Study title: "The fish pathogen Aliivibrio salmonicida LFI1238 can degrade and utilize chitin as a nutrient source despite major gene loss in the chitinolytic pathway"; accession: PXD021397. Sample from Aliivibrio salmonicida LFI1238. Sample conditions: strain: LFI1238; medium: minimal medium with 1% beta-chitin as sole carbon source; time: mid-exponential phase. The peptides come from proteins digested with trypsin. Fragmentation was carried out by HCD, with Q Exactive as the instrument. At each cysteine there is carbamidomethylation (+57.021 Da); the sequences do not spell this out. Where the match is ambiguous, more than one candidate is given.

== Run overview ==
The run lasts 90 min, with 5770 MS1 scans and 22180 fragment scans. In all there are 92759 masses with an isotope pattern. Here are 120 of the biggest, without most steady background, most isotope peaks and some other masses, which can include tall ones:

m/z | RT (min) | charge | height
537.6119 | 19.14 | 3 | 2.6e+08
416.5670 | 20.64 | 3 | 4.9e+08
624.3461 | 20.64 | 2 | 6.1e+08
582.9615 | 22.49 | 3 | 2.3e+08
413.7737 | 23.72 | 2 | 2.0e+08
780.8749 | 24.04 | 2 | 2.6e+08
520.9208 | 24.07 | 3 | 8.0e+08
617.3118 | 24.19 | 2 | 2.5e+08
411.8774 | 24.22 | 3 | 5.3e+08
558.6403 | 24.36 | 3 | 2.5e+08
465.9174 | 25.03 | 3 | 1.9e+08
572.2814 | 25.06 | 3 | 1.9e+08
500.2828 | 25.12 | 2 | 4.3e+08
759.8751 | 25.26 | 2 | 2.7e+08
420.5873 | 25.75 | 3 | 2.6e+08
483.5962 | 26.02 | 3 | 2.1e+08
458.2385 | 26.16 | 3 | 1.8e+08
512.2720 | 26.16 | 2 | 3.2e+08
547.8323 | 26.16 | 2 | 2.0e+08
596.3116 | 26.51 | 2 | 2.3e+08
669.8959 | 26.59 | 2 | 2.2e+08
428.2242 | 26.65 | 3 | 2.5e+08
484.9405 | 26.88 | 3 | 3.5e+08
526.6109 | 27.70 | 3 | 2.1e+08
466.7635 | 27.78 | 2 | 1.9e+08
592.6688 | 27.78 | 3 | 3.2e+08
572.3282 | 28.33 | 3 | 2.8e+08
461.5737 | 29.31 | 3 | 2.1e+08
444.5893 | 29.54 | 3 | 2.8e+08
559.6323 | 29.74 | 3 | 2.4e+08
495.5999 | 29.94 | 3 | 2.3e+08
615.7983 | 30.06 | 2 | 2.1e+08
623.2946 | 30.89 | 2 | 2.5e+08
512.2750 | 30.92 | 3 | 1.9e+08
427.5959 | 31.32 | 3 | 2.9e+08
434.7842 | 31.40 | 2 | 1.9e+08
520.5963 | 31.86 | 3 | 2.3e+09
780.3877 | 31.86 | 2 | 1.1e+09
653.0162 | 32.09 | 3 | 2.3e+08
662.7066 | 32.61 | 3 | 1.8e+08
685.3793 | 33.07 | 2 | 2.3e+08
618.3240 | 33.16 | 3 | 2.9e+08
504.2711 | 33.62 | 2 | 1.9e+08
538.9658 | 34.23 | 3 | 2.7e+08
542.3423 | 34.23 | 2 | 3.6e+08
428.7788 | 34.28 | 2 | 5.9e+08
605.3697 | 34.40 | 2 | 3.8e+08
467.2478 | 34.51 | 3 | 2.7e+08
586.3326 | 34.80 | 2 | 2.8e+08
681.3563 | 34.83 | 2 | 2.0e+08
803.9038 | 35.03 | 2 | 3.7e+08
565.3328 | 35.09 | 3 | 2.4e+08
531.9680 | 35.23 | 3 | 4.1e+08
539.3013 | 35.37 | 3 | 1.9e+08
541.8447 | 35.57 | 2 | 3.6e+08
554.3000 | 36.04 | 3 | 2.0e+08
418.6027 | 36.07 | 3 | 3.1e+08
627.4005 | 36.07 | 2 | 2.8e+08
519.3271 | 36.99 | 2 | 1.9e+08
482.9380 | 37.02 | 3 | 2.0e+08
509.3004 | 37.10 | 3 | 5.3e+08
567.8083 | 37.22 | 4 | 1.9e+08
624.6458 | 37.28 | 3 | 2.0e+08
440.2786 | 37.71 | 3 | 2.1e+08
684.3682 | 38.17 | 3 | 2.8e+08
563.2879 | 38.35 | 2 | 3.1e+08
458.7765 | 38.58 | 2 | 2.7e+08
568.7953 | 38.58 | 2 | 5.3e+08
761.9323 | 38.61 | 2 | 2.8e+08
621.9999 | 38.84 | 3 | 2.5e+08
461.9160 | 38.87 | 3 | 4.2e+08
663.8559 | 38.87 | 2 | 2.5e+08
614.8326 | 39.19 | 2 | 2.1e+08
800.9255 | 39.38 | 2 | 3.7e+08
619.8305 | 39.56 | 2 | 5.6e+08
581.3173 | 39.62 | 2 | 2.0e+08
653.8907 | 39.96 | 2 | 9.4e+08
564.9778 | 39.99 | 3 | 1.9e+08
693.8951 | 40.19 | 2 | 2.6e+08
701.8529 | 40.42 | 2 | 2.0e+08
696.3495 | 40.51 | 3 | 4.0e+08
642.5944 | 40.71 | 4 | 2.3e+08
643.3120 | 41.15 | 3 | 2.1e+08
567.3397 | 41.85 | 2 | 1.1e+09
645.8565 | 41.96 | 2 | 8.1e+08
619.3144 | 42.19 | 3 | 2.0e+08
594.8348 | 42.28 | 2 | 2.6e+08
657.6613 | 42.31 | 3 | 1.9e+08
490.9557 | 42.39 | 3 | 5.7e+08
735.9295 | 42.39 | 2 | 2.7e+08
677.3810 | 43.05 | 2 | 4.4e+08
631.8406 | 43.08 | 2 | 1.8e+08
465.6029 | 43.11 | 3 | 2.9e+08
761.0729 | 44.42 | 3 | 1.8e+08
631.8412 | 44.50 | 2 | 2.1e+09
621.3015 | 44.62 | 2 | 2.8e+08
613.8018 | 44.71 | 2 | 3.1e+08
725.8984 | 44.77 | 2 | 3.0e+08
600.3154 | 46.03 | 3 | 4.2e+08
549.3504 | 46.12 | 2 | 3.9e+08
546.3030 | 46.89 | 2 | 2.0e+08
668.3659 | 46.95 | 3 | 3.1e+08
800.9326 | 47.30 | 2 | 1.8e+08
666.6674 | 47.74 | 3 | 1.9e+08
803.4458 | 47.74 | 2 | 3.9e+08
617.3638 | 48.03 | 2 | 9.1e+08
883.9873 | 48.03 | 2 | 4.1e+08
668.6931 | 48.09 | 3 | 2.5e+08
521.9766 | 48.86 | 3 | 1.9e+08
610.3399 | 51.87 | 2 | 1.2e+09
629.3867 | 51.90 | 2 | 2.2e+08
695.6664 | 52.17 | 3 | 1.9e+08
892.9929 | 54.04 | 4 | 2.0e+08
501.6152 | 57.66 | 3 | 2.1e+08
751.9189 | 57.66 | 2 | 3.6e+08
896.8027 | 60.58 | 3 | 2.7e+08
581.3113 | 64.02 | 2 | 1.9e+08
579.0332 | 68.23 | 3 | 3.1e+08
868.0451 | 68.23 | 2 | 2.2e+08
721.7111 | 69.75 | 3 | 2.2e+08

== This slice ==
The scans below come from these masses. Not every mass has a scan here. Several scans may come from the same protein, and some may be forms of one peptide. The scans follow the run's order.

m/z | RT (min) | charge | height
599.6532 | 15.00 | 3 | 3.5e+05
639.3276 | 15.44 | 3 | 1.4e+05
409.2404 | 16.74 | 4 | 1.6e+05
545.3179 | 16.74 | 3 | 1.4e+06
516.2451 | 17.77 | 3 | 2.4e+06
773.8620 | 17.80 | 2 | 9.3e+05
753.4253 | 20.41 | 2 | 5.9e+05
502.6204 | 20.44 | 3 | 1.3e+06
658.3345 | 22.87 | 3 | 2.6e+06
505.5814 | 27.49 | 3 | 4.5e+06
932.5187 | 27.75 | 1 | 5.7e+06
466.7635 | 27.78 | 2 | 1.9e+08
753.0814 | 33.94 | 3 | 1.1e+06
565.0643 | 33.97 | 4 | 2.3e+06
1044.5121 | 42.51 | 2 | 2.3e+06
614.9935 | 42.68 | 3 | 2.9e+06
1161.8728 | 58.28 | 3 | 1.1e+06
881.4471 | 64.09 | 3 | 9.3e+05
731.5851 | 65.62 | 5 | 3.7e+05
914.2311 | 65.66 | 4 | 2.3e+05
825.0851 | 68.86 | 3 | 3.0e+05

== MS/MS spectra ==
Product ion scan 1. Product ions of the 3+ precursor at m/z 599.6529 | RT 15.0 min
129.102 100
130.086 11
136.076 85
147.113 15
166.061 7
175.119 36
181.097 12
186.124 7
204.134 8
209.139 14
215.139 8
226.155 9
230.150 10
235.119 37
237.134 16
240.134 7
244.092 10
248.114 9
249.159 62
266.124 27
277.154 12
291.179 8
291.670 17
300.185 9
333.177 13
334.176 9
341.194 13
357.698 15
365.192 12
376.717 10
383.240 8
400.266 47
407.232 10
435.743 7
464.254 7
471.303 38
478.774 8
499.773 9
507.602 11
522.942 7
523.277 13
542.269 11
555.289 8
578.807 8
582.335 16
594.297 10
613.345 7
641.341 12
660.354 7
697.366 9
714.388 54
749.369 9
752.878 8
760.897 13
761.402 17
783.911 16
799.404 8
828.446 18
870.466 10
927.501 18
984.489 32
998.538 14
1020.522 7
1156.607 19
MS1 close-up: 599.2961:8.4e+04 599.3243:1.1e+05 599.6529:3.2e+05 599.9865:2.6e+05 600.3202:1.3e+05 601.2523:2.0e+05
Match: YIGAHVSAAGGVDQAPKR
Match probability: 99%
Could also be: none in contention
Protein: Probable endonuclease 4 (nfo, B6EKY4)
Identified fragments: imm(Y) = 136.076, y1 = 175.119, internal HV-CO = 209.139, internal PK = 226.155, internal HV = 237.134, internal DQ = 244.092, a2 = 249.159, internal GAH = 266.124, b2 = 277.154, y5-NH3++ = 291.670, y5++ = 300.185, b3 = 334.176, y6++ = 357.698, internal GAHV = 365.192, y3-NH3 = 383.240, y3 = 400.266, y7++ = 407.232, y8++ = 435.743, y9++ = 464.254, y4 = 471.303, y10++ = 499.773, y16+++ = 507.602, b5 = 542.269, y12++ = 578.807, y5-NH3 = 582.335, a6 = 613.345, b6 = 641.341, y6-NH3 = 697.366, y6 = 714.388, y16++ = 760.897, y16++ isotope = 761.402, b8 = 799.404, y9 = 927.501, b11 = 984.489, y10 = 998.538, y12 = 1156.607

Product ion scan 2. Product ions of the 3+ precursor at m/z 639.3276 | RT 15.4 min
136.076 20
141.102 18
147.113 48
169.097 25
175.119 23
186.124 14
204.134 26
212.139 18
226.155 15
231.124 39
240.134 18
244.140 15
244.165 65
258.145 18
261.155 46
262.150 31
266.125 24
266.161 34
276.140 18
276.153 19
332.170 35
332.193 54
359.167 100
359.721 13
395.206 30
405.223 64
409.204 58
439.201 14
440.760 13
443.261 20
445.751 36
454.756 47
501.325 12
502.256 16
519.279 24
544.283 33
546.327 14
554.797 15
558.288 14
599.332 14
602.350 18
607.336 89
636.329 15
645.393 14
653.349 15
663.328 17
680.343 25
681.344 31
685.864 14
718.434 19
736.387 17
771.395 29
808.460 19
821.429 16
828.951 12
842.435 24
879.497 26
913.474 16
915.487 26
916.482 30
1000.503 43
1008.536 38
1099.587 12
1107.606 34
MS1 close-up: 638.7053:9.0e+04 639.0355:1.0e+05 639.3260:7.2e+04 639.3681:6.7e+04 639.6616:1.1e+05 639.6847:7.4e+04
Match: M(ox)KYIGAHVSAAGGVDQAPK
Match probability: 99%
Could also be: none in contention
Protein: Probable endonuclease 4 (nfo, B6EKY4)
Identified fragments: imm(Y) = 136.076, y1 = 147.113, b2-CH4SO = 212.139, y2-H2O = 226.155, internal VSA-H2O = 240.134, y2 = 244.165, internal VSA = 258.145, internal GAH = 266.125, b2 = 276.140, internal AHVS = 395.206, b7++ = 409.204, b3 = 439.201, y4 = 443.261, b9++ = 502.256, y5 = 558.288, b6 = 680.343, y8 = 771.395, y9 = 842.435, y10 = 913.474, y11 = 1000.503

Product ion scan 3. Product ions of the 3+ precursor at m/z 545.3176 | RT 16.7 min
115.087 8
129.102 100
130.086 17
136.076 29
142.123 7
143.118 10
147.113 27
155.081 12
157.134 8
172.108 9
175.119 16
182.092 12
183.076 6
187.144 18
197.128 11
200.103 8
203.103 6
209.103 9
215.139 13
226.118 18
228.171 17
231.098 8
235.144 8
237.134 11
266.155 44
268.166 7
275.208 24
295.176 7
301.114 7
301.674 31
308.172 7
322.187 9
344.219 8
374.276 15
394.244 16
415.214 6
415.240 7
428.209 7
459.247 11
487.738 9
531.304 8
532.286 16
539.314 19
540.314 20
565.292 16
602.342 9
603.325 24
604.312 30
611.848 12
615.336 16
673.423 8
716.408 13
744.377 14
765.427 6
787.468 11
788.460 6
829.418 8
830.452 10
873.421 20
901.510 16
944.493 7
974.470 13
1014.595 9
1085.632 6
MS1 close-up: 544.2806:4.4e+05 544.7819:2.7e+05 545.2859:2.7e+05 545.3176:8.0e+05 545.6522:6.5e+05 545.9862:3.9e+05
Match: QAIVHAINNEGIVKK
Match probability: 99%
Could also be: none in contention
Protein: Transport protein, extracellular solute-binding protein (VSAL_I0095, B6EP54)
Identified fragments: y1-H2O = 129.102, y1-NH3 = 130.086, y1 = 147.113, a2 = 172.108, b2-H2O = 182.092, b2-NH3 = 183.076, b2 = 200.103, internal HA = 209.103, internal VK = 228.171, internal VH = 237.134, b5-H2O++ = 266.155, y2 = 275.208, b3-H2O = 295.176, internal NEG = 301.114, b6-H2O++ = 301.674, internal VHA = 308.172, y3 = 374.276, b8-H2O++ = 415.240, b5-H2O = 531.304, b5-NH3 = 532.286, precursor-H2O+++ = 539.314, b11-H2O++ = 565.292, b6-H2O = 602.342, b6-NH3 = 603.325, y11++ = 611.848, y6 = 673.423, b7-NH3 = 716.408, y7 = 787.468, b8-NH3 = 830.452, y8 = 901.510, b9-NH3 = 944.493, y9 = 1014.595, y10 = 1085.632
Probably mixed in: ITEEGVHFR, charge 2, m/z 544.28; its peaks: y1 = 175.119, b2 = 215.139, y2 = 322.187, y3 = 459.247, y5 = 615.336, y6 = 744.377, y7 = 873.421, y8 = 974.470

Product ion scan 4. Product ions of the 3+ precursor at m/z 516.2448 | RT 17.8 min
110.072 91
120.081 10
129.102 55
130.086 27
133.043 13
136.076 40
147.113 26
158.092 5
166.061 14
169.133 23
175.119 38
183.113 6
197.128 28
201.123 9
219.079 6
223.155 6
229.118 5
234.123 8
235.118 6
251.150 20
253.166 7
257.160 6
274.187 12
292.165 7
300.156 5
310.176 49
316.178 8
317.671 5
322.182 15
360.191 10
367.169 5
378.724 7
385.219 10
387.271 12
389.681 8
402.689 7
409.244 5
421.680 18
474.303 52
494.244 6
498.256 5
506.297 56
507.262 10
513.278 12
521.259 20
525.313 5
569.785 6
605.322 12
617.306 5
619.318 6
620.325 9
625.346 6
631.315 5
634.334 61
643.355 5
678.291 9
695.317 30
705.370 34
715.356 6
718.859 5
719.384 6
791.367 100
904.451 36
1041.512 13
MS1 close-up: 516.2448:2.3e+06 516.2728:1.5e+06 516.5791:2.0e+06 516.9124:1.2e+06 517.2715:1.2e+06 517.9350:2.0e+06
Match: KAM(ox)FSNM(ox)ACSLVR
Match probability: 99%
Could also be: none in contention
Protein: Large ribosomal subunit protein bL17 (rplQ, B6EPV0)
Identified fragments: imm(F) = 120.081, imm(C(cam)) = 133.043, y1-NH3 = 158.092, y1 = 175.119, b2-NH3 = 183.113, y2-NH3 = 257.160, y2 = 274.187, y5++ = 317.671, y3 = 387.271, b7++ = 421.680, y4 = 474.303, b4 = 494.244, y5-NH3 = 617.306, y5 = 634.334, b6-NH3 = 678.291, b6 = 695.317, y6 = 705.370
Probably mixed in: LRDQYDIHPVYK, charge 3, m/z 516.27; its peaks: y1 = 147.113, y2 = 310.176, b3 = 385.219, y3 = 409.244, y4 = 506.297, b4 = 513.278, y5 = 643.355, b6 = 791.367, b7 = 904.451, b8 = 1041.512

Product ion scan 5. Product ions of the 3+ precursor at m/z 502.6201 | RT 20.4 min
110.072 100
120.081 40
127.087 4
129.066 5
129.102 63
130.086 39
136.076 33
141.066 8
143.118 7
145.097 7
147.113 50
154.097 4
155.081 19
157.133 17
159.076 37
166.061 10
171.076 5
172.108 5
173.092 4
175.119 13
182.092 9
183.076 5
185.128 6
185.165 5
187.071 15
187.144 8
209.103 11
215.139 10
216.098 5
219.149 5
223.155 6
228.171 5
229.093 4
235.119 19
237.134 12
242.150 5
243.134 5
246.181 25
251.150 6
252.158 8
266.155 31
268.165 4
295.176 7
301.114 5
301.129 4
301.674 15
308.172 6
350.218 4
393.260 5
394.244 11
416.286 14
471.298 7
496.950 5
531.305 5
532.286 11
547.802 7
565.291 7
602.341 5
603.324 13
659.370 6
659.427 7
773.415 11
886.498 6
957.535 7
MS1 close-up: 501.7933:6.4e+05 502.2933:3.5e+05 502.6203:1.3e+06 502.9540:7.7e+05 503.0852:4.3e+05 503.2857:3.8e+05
Relative to scan 3, this peptide measures about 128.09 Da lighter. Shared peaks include that scan's y1. Shifted by that mass: scan 3's y3 to 246.181 (y2 here), y7 to 659.370 (y6 here), y8 to 773.415 (y7 here), y9 to 886.498 (y8 here), y10 to 957.535 (y9 here).
Match: QAIVHAINNEGIVK
Match probability: 99%
Could also be: none in contention
Protein: Transport protein, extracellular solute-binding protein (VSAL_I0095, B6EP54)
Identified fragments: imm(H) = 110.072, y1-H2O = 129.102, y1-NH3 = 130.086, y1 = 147.113, internal AI-CO = 157.133, internal EG-CO = 159.076, a2 = 172.108, b2-H2O = 182.092, b2-NH3 = 183.076, internal AI = 185.128, internal EG = 187.071, internal HA = 209.103, y2-H2O = 228.171, internal NN = 229.093, internal VH = 237.134, y2 = 246.181, b5-H2O++ = 266.155, b3-H2O = 295.176, internal NEG = 301.114, b6-H2O++ = 301.674, internal VHA = 308.172, internal IVH = 350.218, b4-H2O = 394.244, y4 = 416.286, b5-H2O = 531.305, b5-NH3 = 532.286, y10++ = 547.802, b11-H2O++ = 565.291, b6-H2O = 602.341, b6-NH3 = 603.324, y6 = 659.370, y7 = 773.415, y8 = 886.498, y9 = 957.535

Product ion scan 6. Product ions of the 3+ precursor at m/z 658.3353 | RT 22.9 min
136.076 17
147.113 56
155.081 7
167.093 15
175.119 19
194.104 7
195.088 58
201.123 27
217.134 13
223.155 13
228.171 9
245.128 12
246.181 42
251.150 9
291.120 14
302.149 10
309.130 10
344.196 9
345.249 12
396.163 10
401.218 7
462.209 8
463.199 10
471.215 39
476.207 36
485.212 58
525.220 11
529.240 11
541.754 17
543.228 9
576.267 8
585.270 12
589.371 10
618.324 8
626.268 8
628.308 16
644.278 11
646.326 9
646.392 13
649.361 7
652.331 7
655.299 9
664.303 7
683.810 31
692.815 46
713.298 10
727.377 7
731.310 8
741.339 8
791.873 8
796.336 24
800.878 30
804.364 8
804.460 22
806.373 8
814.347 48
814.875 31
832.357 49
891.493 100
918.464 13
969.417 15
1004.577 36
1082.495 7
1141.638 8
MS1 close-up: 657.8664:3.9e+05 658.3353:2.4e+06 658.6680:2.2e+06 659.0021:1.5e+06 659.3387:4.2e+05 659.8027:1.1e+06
Match: HGNSFTSTHISGTGPFVVK
Match probability: 99%
Could also be: none in contention
Protein: Transport protein, extracellular solute-binding protein (VSAL_I0095, B6EP54)
Identified fragments: y1 = 147.113, internal GP = 155.081, a2 = 167.093, b2 = 195.088, internal IS = 201.123, internal PF-CO = 217.134, internal HI-CO = 223.155, y2-H2O = 228.171, internal PF = 245.128, y2 = 246.181, internal HI = 251.150, b3-H2O = 291.120, internal GPF = 302.149, b3 = 309.130, internal PFV = 344.196, y3 = 345.249, b4 = 396.163, internal GPFV = 401.218, b9-H2O++ = 476.207, b9++ = 485.212, b5-H2O = 525.220, b10++ = 541.754, b5 = 543.228, b11-H2O++ = 576.267, b11++ = 585.270, y5 = 589.371, b6-H2O = 626.268, b6 = 644.278, y6 = 646.392, precursor-H2O+++ = 652.331, b13-H2O++ = 655.299, b13++ = 664.303, b14-H2O++ = 683.810, b14++ = 692.815, b7-H2O = 713.298, b7 = 731.310, b15++ = 741.339, a8 = 804.364, y8 = 804.460, b8-H2O = 814.347, b16++ = 814.875, b8 = 832.357, y9 = 891.493, y18++ = 918.464, b9 = 969.417, y10 = 1004.577, b10 = 1082.495, y11 = 1141.638

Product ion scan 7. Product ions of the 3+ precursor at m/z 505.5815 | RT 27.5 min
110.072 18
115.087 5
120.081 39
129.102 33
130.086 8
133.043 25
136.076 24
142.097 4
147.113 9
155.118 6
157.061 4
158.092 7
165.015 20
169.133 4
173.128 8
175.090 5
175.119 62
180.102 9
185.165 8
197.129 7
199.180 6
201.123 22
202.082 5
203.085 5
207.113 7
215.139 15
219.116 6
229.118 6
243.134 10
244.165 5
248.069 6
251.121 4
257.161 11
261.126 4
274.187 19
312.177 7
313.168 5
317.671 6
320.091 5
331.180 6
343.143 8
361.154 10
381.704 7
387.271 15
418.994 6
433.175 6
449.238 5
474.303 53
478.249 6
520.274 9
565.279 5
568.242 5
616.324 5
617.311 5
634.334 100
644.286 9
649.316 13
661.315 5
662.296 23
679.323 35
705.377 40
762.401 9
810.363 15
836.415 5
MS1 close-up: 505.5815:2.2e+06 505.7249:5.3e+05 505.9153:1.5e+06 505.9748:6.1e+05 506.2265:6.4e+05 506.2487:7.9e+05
Relative to scan 4, this peptide measures about 31.99 Da lighter. Shared peaks include scan 4's y1, y2, y3, y4, y5, y5++ and y6.
Match: KAMFSNMACSLVR
Match probability: 99%
Could also be: none in contention
Protein: Large ribosomal subunit protein bL17 (rplQ, B6EPV0)
Identified fragments: imm(F) = 120.081, imm(C(cam)) = 133.043, y1-NH3 = 158.092, internal SL-CO = 173.128, internal AM-CO = 175.090, y1 = 175.119, internal SL = 201.123, internal SN = 202.082, internal AM = 203.085, internal CS = 248.069, y2-NH3 = 257.161, y2 = 274.187, b3-H2O = 313.168, y5++ = 317.671, b3 = 331.180, internal CSL-H2O = 343.143, internal CSL = 361.154, y3 = 387.271, y4 = 474.303, b4 = 478.249, b5 = 565.279, y5-H2O = 616.324, y5-NH3 = 617.311, y5 = 634.334, b6-H2O = 661.315, b6-NH3 = 662.296, b6 = 679.323, y6 = 705.377, b7 = 810.363, y7 = 836.415

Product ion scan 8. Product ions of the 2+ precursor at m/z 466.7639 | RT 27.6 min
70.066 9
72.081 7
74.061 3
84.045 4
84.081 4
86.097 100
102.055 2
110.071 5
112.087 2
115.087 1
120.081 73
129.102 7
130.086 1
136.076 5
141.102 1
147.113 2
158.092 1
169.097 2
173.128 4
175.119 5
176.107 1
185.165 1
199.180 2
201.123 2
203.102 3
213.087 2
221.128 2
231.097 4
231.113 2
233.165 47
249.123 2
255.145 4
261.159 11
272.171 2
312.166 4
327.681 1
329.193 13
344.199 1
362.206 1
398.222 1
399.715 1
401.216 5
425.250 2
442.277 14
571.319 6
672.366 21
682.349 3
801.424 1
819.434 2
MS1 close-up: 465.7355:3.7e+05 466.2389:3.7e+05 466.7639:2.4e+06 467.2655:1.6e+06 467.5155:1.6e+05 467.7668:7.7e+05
Match: LFTELGPR
Match probability: 99%
Could also be: none in contention
Protein: Large ribosomal subunit protein bL17 (rplQ, B6EPV0)
Identified fragments: imm(P) = 70.066, imm(T) = 74.061, imm(E-H2O) = 84.045, imm(L/I) = 86.097, imm(E) = 102.055, imm(R-NH3) = 112.087, imm(F) = 120.081, y1-NH3 = 158.092, y1 = 175.119, internal TE-CO = 203.102, internal TE-H2O = 213.087, internal FT-CO = 221.128, internal TE = 231.097, internal FT-H2O = 231.113, a2 = 233.165, internal FT = 249.123, y2-NH3 = 255.145, b2 = 261.159, y2 = 272.171, y3-NH3 = 312.166, y6-H2O++ = 327.681, y3 = 329.193, b3-H2O = 344.199, b3 = 362.206, y7-H2O++ = 401.216, y4-NH3 = 425.250, y4 = 442.277, y5 = 571.319, y6 = 672.366, y7-H2O = 801.424, y7 = 819.434

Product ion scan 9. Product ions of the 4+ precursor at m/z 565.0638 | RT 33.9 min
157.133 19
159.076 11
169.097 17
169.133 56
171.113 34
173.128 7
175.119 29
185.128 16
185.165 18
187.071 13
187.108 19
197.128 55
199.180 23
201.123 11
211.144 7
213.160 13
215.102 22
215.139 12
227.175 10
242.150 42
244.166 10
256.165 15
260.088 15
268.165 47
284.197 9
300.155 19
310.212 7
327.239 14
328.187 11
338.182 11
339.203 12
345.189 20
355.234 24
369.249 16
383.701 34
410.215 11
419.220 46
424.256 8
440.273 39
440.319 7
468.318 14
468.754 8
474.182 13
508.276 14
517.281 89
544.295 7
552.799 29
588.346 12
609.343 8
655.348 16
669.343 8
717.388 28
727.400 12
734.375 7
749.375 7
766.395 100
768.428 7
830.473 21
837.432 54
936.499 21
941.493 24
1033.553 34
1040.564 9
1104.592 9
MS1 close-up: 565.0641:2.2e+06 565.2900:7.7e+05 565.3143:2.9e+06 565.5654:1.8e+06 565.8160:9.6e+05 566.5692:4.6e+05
Match: VAALLSGDVDVIAPVAPNDHKR
Match probability: 99%
Could also be: none in contention
Protein: Transport protein, extracellular solute-binding protein (VSAL_I0095, B6EP54)
Identified fragments: internal AL-CO = 157.133, internal AP = 169.097, internal PV-CO = 169.133, b2 = 171.113, internal LS-CO = 173.128, y1 = 175.119, internal AL = 185.128, internal VI-CO = 185.165, internal DV-CO = 187.108, internal PV = 197.128, internal LL-CO = 199.180, internal LS = 201.123, internal VI = 213.160, internal DV = 215.102, internal LL = 227.175, b3 = 242.150, internal AAL = 256.165, internal SGD = 260.088, internal APV = 268.165, internal VIA = 284.197, a4 = 327.239, internal DVI = 328.187, internal APVA = 339.203, y9+++ = 345.189, b4 = 355.234, internal AALL = 369.249, y6++ = 383.701, y7-H2O++ = 410.215, y7++ = 419.220, y3 = 440.273, b5 = 468.318, y8++ = 468.754, y9-H2O++ = 508.276, y9++ = 517.281, y10++ = 552.799, y11++ = 609.343, y5 = 669.343, b8 = 727.400, y6-NH3 = 749.375, y6 = 766.395, y7 = 837.432, y8 = 936.499, b10 = 941.493, y9 = 1033.553, b11 = 1040.564, y10 = 1104.592

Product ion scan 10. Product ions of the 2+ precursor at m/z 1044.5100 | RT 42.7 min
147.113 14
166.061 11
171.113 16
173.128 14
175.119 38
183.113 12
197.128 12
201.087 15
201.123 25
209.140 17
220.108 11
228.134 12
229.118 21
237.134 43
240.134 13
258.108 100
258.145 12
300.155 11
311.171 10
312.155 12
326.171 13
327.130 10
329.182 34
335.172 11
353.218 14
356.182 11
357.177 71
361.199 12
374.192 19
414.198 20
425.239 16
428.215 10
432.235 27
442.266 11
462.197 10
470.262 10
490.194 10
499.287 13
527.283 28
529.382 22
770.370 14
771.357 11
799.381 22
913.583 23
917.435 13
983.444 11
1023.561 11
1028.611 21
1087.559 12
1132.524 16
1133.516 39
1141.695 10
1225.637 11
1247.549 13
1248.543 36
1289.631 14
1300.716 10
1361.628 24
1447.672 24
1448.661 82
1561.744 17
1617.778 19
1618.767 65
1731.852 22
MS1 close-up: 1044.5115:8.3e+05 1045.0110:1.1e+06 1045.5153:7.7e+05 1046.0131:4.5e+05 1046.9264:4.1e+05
Match: unidentified

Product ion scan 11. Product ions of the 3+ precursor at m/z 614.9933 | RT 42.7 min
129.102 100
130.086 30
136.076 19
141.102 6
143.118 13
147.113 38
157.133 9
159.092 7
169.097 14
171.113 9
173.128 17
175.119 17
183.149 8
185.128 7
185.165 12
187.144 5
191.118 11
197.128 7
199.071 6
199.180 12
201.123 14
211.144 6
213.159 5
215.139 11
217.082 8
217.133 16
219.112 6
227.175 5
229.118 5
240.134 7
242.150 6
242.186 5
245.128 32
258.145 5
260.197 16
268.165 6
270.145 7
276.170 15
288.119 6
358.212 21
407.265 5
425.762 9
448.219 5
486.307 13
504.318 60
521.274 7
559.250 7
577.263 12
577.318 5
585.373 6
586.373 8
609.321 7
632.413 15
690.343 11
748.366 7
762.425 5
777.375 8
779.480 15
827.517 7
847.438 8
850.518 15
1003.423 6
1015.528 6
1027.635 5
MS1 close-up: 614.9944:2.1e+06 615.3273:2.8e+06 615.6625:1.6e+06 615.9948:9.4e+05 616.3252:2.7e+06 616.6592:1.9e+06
Match: LKDSADFKAIFAPYEK
Match probability: 45%
Could also be: something unlisted [55%]
Protein: Transport protein, extracellular solute-binding protein (VSAL_I0095, B6EP54), if the peptide is right
Identified fragments: y1-H2O = 129.102, y1-NH3 = 130.086, imm(Y) = 136.076, y1 = 147.113, b2 = 242.186, b5++ = 258.145, precursor-NH3+++ = 609.321, b7 = 777.375

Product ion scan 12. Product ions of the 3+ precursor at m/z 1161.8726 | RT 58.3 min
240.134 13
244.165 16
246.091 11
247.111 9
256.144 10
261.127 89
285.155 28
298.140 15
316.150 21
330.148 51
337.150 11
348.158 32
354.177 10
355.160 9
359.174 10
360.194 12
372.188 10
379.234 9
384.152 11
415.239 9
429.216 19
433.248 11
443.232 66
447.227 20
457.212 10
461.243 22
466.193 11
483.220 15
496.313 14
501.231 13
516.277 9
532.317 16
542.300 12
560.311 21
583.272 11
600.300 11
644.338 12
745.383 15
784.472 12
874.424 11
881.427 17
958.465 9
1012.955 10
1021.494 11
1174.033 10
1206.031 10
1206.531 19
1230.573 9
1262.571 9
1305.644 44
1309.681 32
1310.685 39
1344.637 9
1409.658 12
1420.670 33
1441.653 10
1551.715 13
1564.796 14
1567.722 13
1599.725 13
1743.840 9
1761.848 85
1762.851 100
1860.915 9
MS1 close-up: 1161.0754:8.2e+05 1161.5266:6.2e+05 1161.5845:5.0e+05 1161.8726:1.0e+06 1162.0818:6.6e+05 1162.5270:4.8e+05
Match: no reliable match

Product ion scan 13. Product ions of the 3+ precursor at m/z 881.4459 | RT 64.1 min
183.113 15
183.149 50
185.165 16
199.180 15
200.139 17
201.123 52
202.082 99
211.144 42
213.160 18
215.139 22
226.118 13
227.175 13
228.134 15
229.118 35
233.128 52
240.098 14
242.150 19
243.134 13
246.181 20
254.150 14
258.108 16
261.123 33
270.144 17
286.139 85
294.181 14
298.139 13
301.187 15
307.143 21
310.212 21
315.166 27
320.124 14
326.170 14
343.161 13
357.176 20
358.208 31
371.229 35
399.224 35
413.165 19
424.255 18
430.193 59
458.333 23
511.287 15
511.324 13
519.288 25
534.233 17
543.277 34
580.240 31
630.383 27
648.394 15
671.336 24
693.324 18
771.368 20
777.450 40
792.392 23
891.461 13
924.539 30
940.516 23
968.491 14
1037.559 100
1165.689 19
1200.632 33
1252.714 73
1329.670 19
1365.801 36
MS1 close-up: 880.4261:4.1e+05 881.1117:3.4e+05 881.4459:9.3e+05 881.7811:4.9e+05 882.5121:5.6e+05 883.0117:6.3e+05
Match: SNIDIQPIVNSMEYPYFGDLVVK isolated at M+1
Match probability: 95%
Could also be: none in contention
Protein: Transport protein, extracellular solute-binding protein (VSAL_I0095, B6EP54)
Identified fragments: b2 = 202.082, y2 = 246.181, internal GDL = 286.139, b3-NH3 = 298.139, internal PIV = 310.212, b3 = 315.166, internal FGD = 320.124, internal NID = 343.161, internal DIQ = 357.176, b4-NH3 = 413.165, internal PIVN = 424.255, b4 = 430.193, y4 = 458.333, internal PIVNS = 511.287, y9++ = 519.288, b5 = 543.277, internal PYFGD = 580.240, y6 = 630.383, b6 = 671.336, internal PYFGDL = 693.324, y7 = 777.450, y8 = 940.516, y9 = 1037.559, y10 = 1200.632, y11 = 1329.670

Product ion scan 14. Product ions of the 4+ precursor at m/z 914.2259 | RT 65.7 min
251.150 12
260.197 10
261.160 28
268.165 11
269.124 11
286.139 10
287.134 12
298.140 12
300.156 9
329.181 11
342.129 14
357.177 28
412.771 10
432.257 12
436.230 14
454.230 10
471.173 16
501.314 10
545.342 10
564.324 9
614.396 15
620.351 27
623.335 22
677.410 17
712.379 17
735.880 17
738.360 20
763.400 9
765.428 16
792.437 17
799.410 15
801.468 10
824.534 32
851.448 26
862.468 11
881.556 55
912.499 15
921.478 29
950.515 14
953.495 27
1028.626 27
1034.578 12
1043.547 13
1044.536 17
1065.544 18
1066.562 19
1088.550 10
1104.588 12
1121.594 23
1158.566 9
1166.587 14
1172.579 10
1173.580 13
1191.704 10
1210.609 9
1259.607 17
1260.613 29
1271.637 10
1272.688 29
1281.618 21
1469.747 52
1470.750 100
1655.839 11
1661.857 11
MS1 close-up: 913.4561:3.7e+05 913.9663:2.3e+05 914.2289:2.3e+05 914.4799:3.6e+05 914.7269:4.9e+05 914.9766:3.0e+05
Match: SLGHAFVSPGIIDATNVAELPDEEYFGPLLQVVR
Match probability: 90%
Could also be: none in contention
Protein: N-succinylglutamate 5-semialdehyde dehydrogenase (astD, B6EML5)
Identified fragments: internal PGI = 268.165, internal ATN-H2O = 269.124, internal ATN = 287.134, internal IDA = 300.156, internal PDE = 342.129, y7++ = 412.771, internal PDEE = 471.173, y4 = 501.314, y5 = 614.396, b7 = 712.379, b8 = 799.410, y7 = 824.534, y8 = 881.556, y9 = 1028.626, b11 = 1066.562, y14 = 1661.857

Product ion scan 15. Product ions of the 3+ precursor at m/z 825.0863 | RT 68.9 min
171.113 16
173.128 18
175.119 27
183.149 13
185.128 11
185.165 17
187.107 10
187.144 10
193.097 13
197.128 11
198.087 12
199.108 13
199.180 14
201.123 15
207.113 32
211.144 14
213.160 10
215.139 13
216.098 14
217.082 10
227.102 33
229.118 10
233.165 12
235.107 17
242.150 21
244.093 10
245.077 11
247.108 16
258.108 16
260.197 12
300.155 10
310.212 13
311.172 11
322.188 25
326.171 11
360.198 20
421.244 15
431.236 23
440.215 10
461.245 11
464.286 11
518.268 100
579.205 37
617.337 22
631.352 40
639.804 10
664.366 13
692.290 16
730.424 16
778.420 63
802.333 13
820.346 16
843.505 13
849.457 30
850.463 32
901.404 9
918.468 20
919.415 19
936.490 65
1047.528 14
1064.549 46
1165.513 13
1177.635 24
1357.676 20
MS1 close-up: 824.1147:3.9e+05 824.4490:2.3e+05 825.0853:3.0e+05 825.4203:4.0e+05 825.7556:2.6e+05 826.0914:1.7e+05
Match: SFGEQEAAVYTIIQSAFISAGQR
Match probability: 99%
Could also be: none in contention
Protein: N-succinylglutamate 5-semialdehyde dehydrogenase (astD, B6EML5)
Identified fragments: internal IS-CO = 173.128, y1 = 175.119, internal TI-CO = 187.144, internal TI-H2O = 197.128, internal QS-H2O = 198.087, internal IS = 201.123, a2 = 207.113, internal TI = 215.139, internal QS = 216.098, b2 = 235.107, internal IQ = 242.150, internal EQ = 258.108, y3 = 360.198, y4 = 431.236, y5 = 518.268, y6 = 631.352, y7 = 778.420, b8-H2O = 802.333, b8 = 820.346, y8 = 849.457, y8 isotope = 850.463, b9-H2O = 901.404, b9 = 919.415, y9 = 936.490, y10-NH3 = 1047.528, y10 = 1064.549, b11-H2O = 1165.513, y11 = 1177.635
Probably mixed in: VALADADLSVNEITDVILVGGQTR, charge 3, m/z 823.78; its peaks: b2 = 171.113, y4 = 461.245, y6 = 617.337, y7 = 730.424, y8 = 843.505

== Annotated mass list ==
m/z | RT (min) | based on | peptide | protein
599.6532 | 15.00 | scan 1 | YIGAHVSAAGGVDQAPKR | nfo
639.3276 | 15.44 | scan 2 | M(ox)KYIGAHVSAAGGVDQAPK | nfo
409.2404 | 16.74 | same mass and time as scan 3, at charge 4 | QAIVHAINNEGIVKK | Transport protein, extracellular solute-binding protein (B6EP54)
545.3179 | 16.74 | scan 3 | QAIVHAINNEGIVKK | Transport protein, extracellular solute-binding protein (B6EP54)
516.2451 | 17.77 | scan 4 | KAM(ox)FSNM(ox)ACSLVR | rplQ
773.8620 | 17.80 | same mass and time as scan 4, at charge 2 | KAM(ox)FSNM(ox)ACSLVR | rplQ
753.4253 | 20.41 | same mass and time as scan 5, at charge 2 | QAIVHAINNEGIVK | Transport protein, extracellular solute-binding protein (B6EP54)
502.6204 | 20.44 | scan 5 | QAIVHAINNEGIVK | Transport protein, extracellular solute-binding protein (B6EP54)
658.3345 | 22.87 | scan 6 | HGNSFTSTHISGTGPFVVK | Transport protein, extracellular solute-binding protein (B6EP54)
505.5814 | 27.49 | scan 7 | KAMFSNMACSLVR | rplQ
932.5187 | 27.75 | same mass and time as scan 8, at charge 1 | LFTELGPR | rplQ
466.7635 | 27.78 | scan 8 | LFTELGPR | rplQ
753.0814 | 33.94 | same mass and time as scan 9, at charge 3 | VAALLSGDVDVIAPVAPNDHKR | Transport protein, extracellular solute-binding protein (B6EP54)
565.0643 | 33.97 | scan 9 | VAALLSGDVDVIAPVAPNDHKR | Transport protein, extracellular solute-binding protein (B6EP54)
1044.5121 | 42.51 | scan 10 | unlabelled | -
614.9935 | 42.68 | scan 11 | LKDSADFKAIFAPYEK (only a guess) | Transport protein, extracellular solute-binding protein (B6EP54), if the peptide is right
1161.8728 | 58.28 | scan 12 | unlabelled | -
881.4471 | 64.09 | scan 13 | SNIDIQPIVNSMEYPYFGDLVVK isolated at M+1 | Transport protein, extracellular solute-binding protein (B6EP54)
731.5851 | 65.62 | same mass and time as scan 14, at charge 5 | SLGHAFVSPGIIDATNVAELPDEEYFGPLLQVVR | astD
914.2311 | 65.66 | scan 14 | SLGHAFVSPGIIDATNVAELPDEEYFGPLLQVVR | astD
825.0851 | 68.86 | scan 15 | SFGEQEAAVYTIIQSAFISAGQR | astD

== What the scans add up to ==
- Scans 1 and 2: 2 peptides of Probable endonuclease 4 (nfo, B6EKY4). These scans cover residues 1-20 of its 282 residues.
- Scans 3, 5, 6, 9 and 13: 5 peptides of Transport protein, extracellular solute-binding protein (VSAL_I0095, B6EP54). These scans cover residues 177-195, 235-256, 293-307 and 495-517 of its 517 residues. Scan 11 may belong here too.
- Scans 4, 7 and 8: 2 peptides of Large ribosomal subunit protein bL17 (rplQ, B6EPV0). These scans cover residues 18-30 and 79-86 of its 126 residues.
- Scans 14 and 15: 2 peptides of N-succinylglutamate 5-semialdehyde dehydrogenase (astD, B6EML5). These scans cover residues 255-277 and 351-384 of its 485 residues.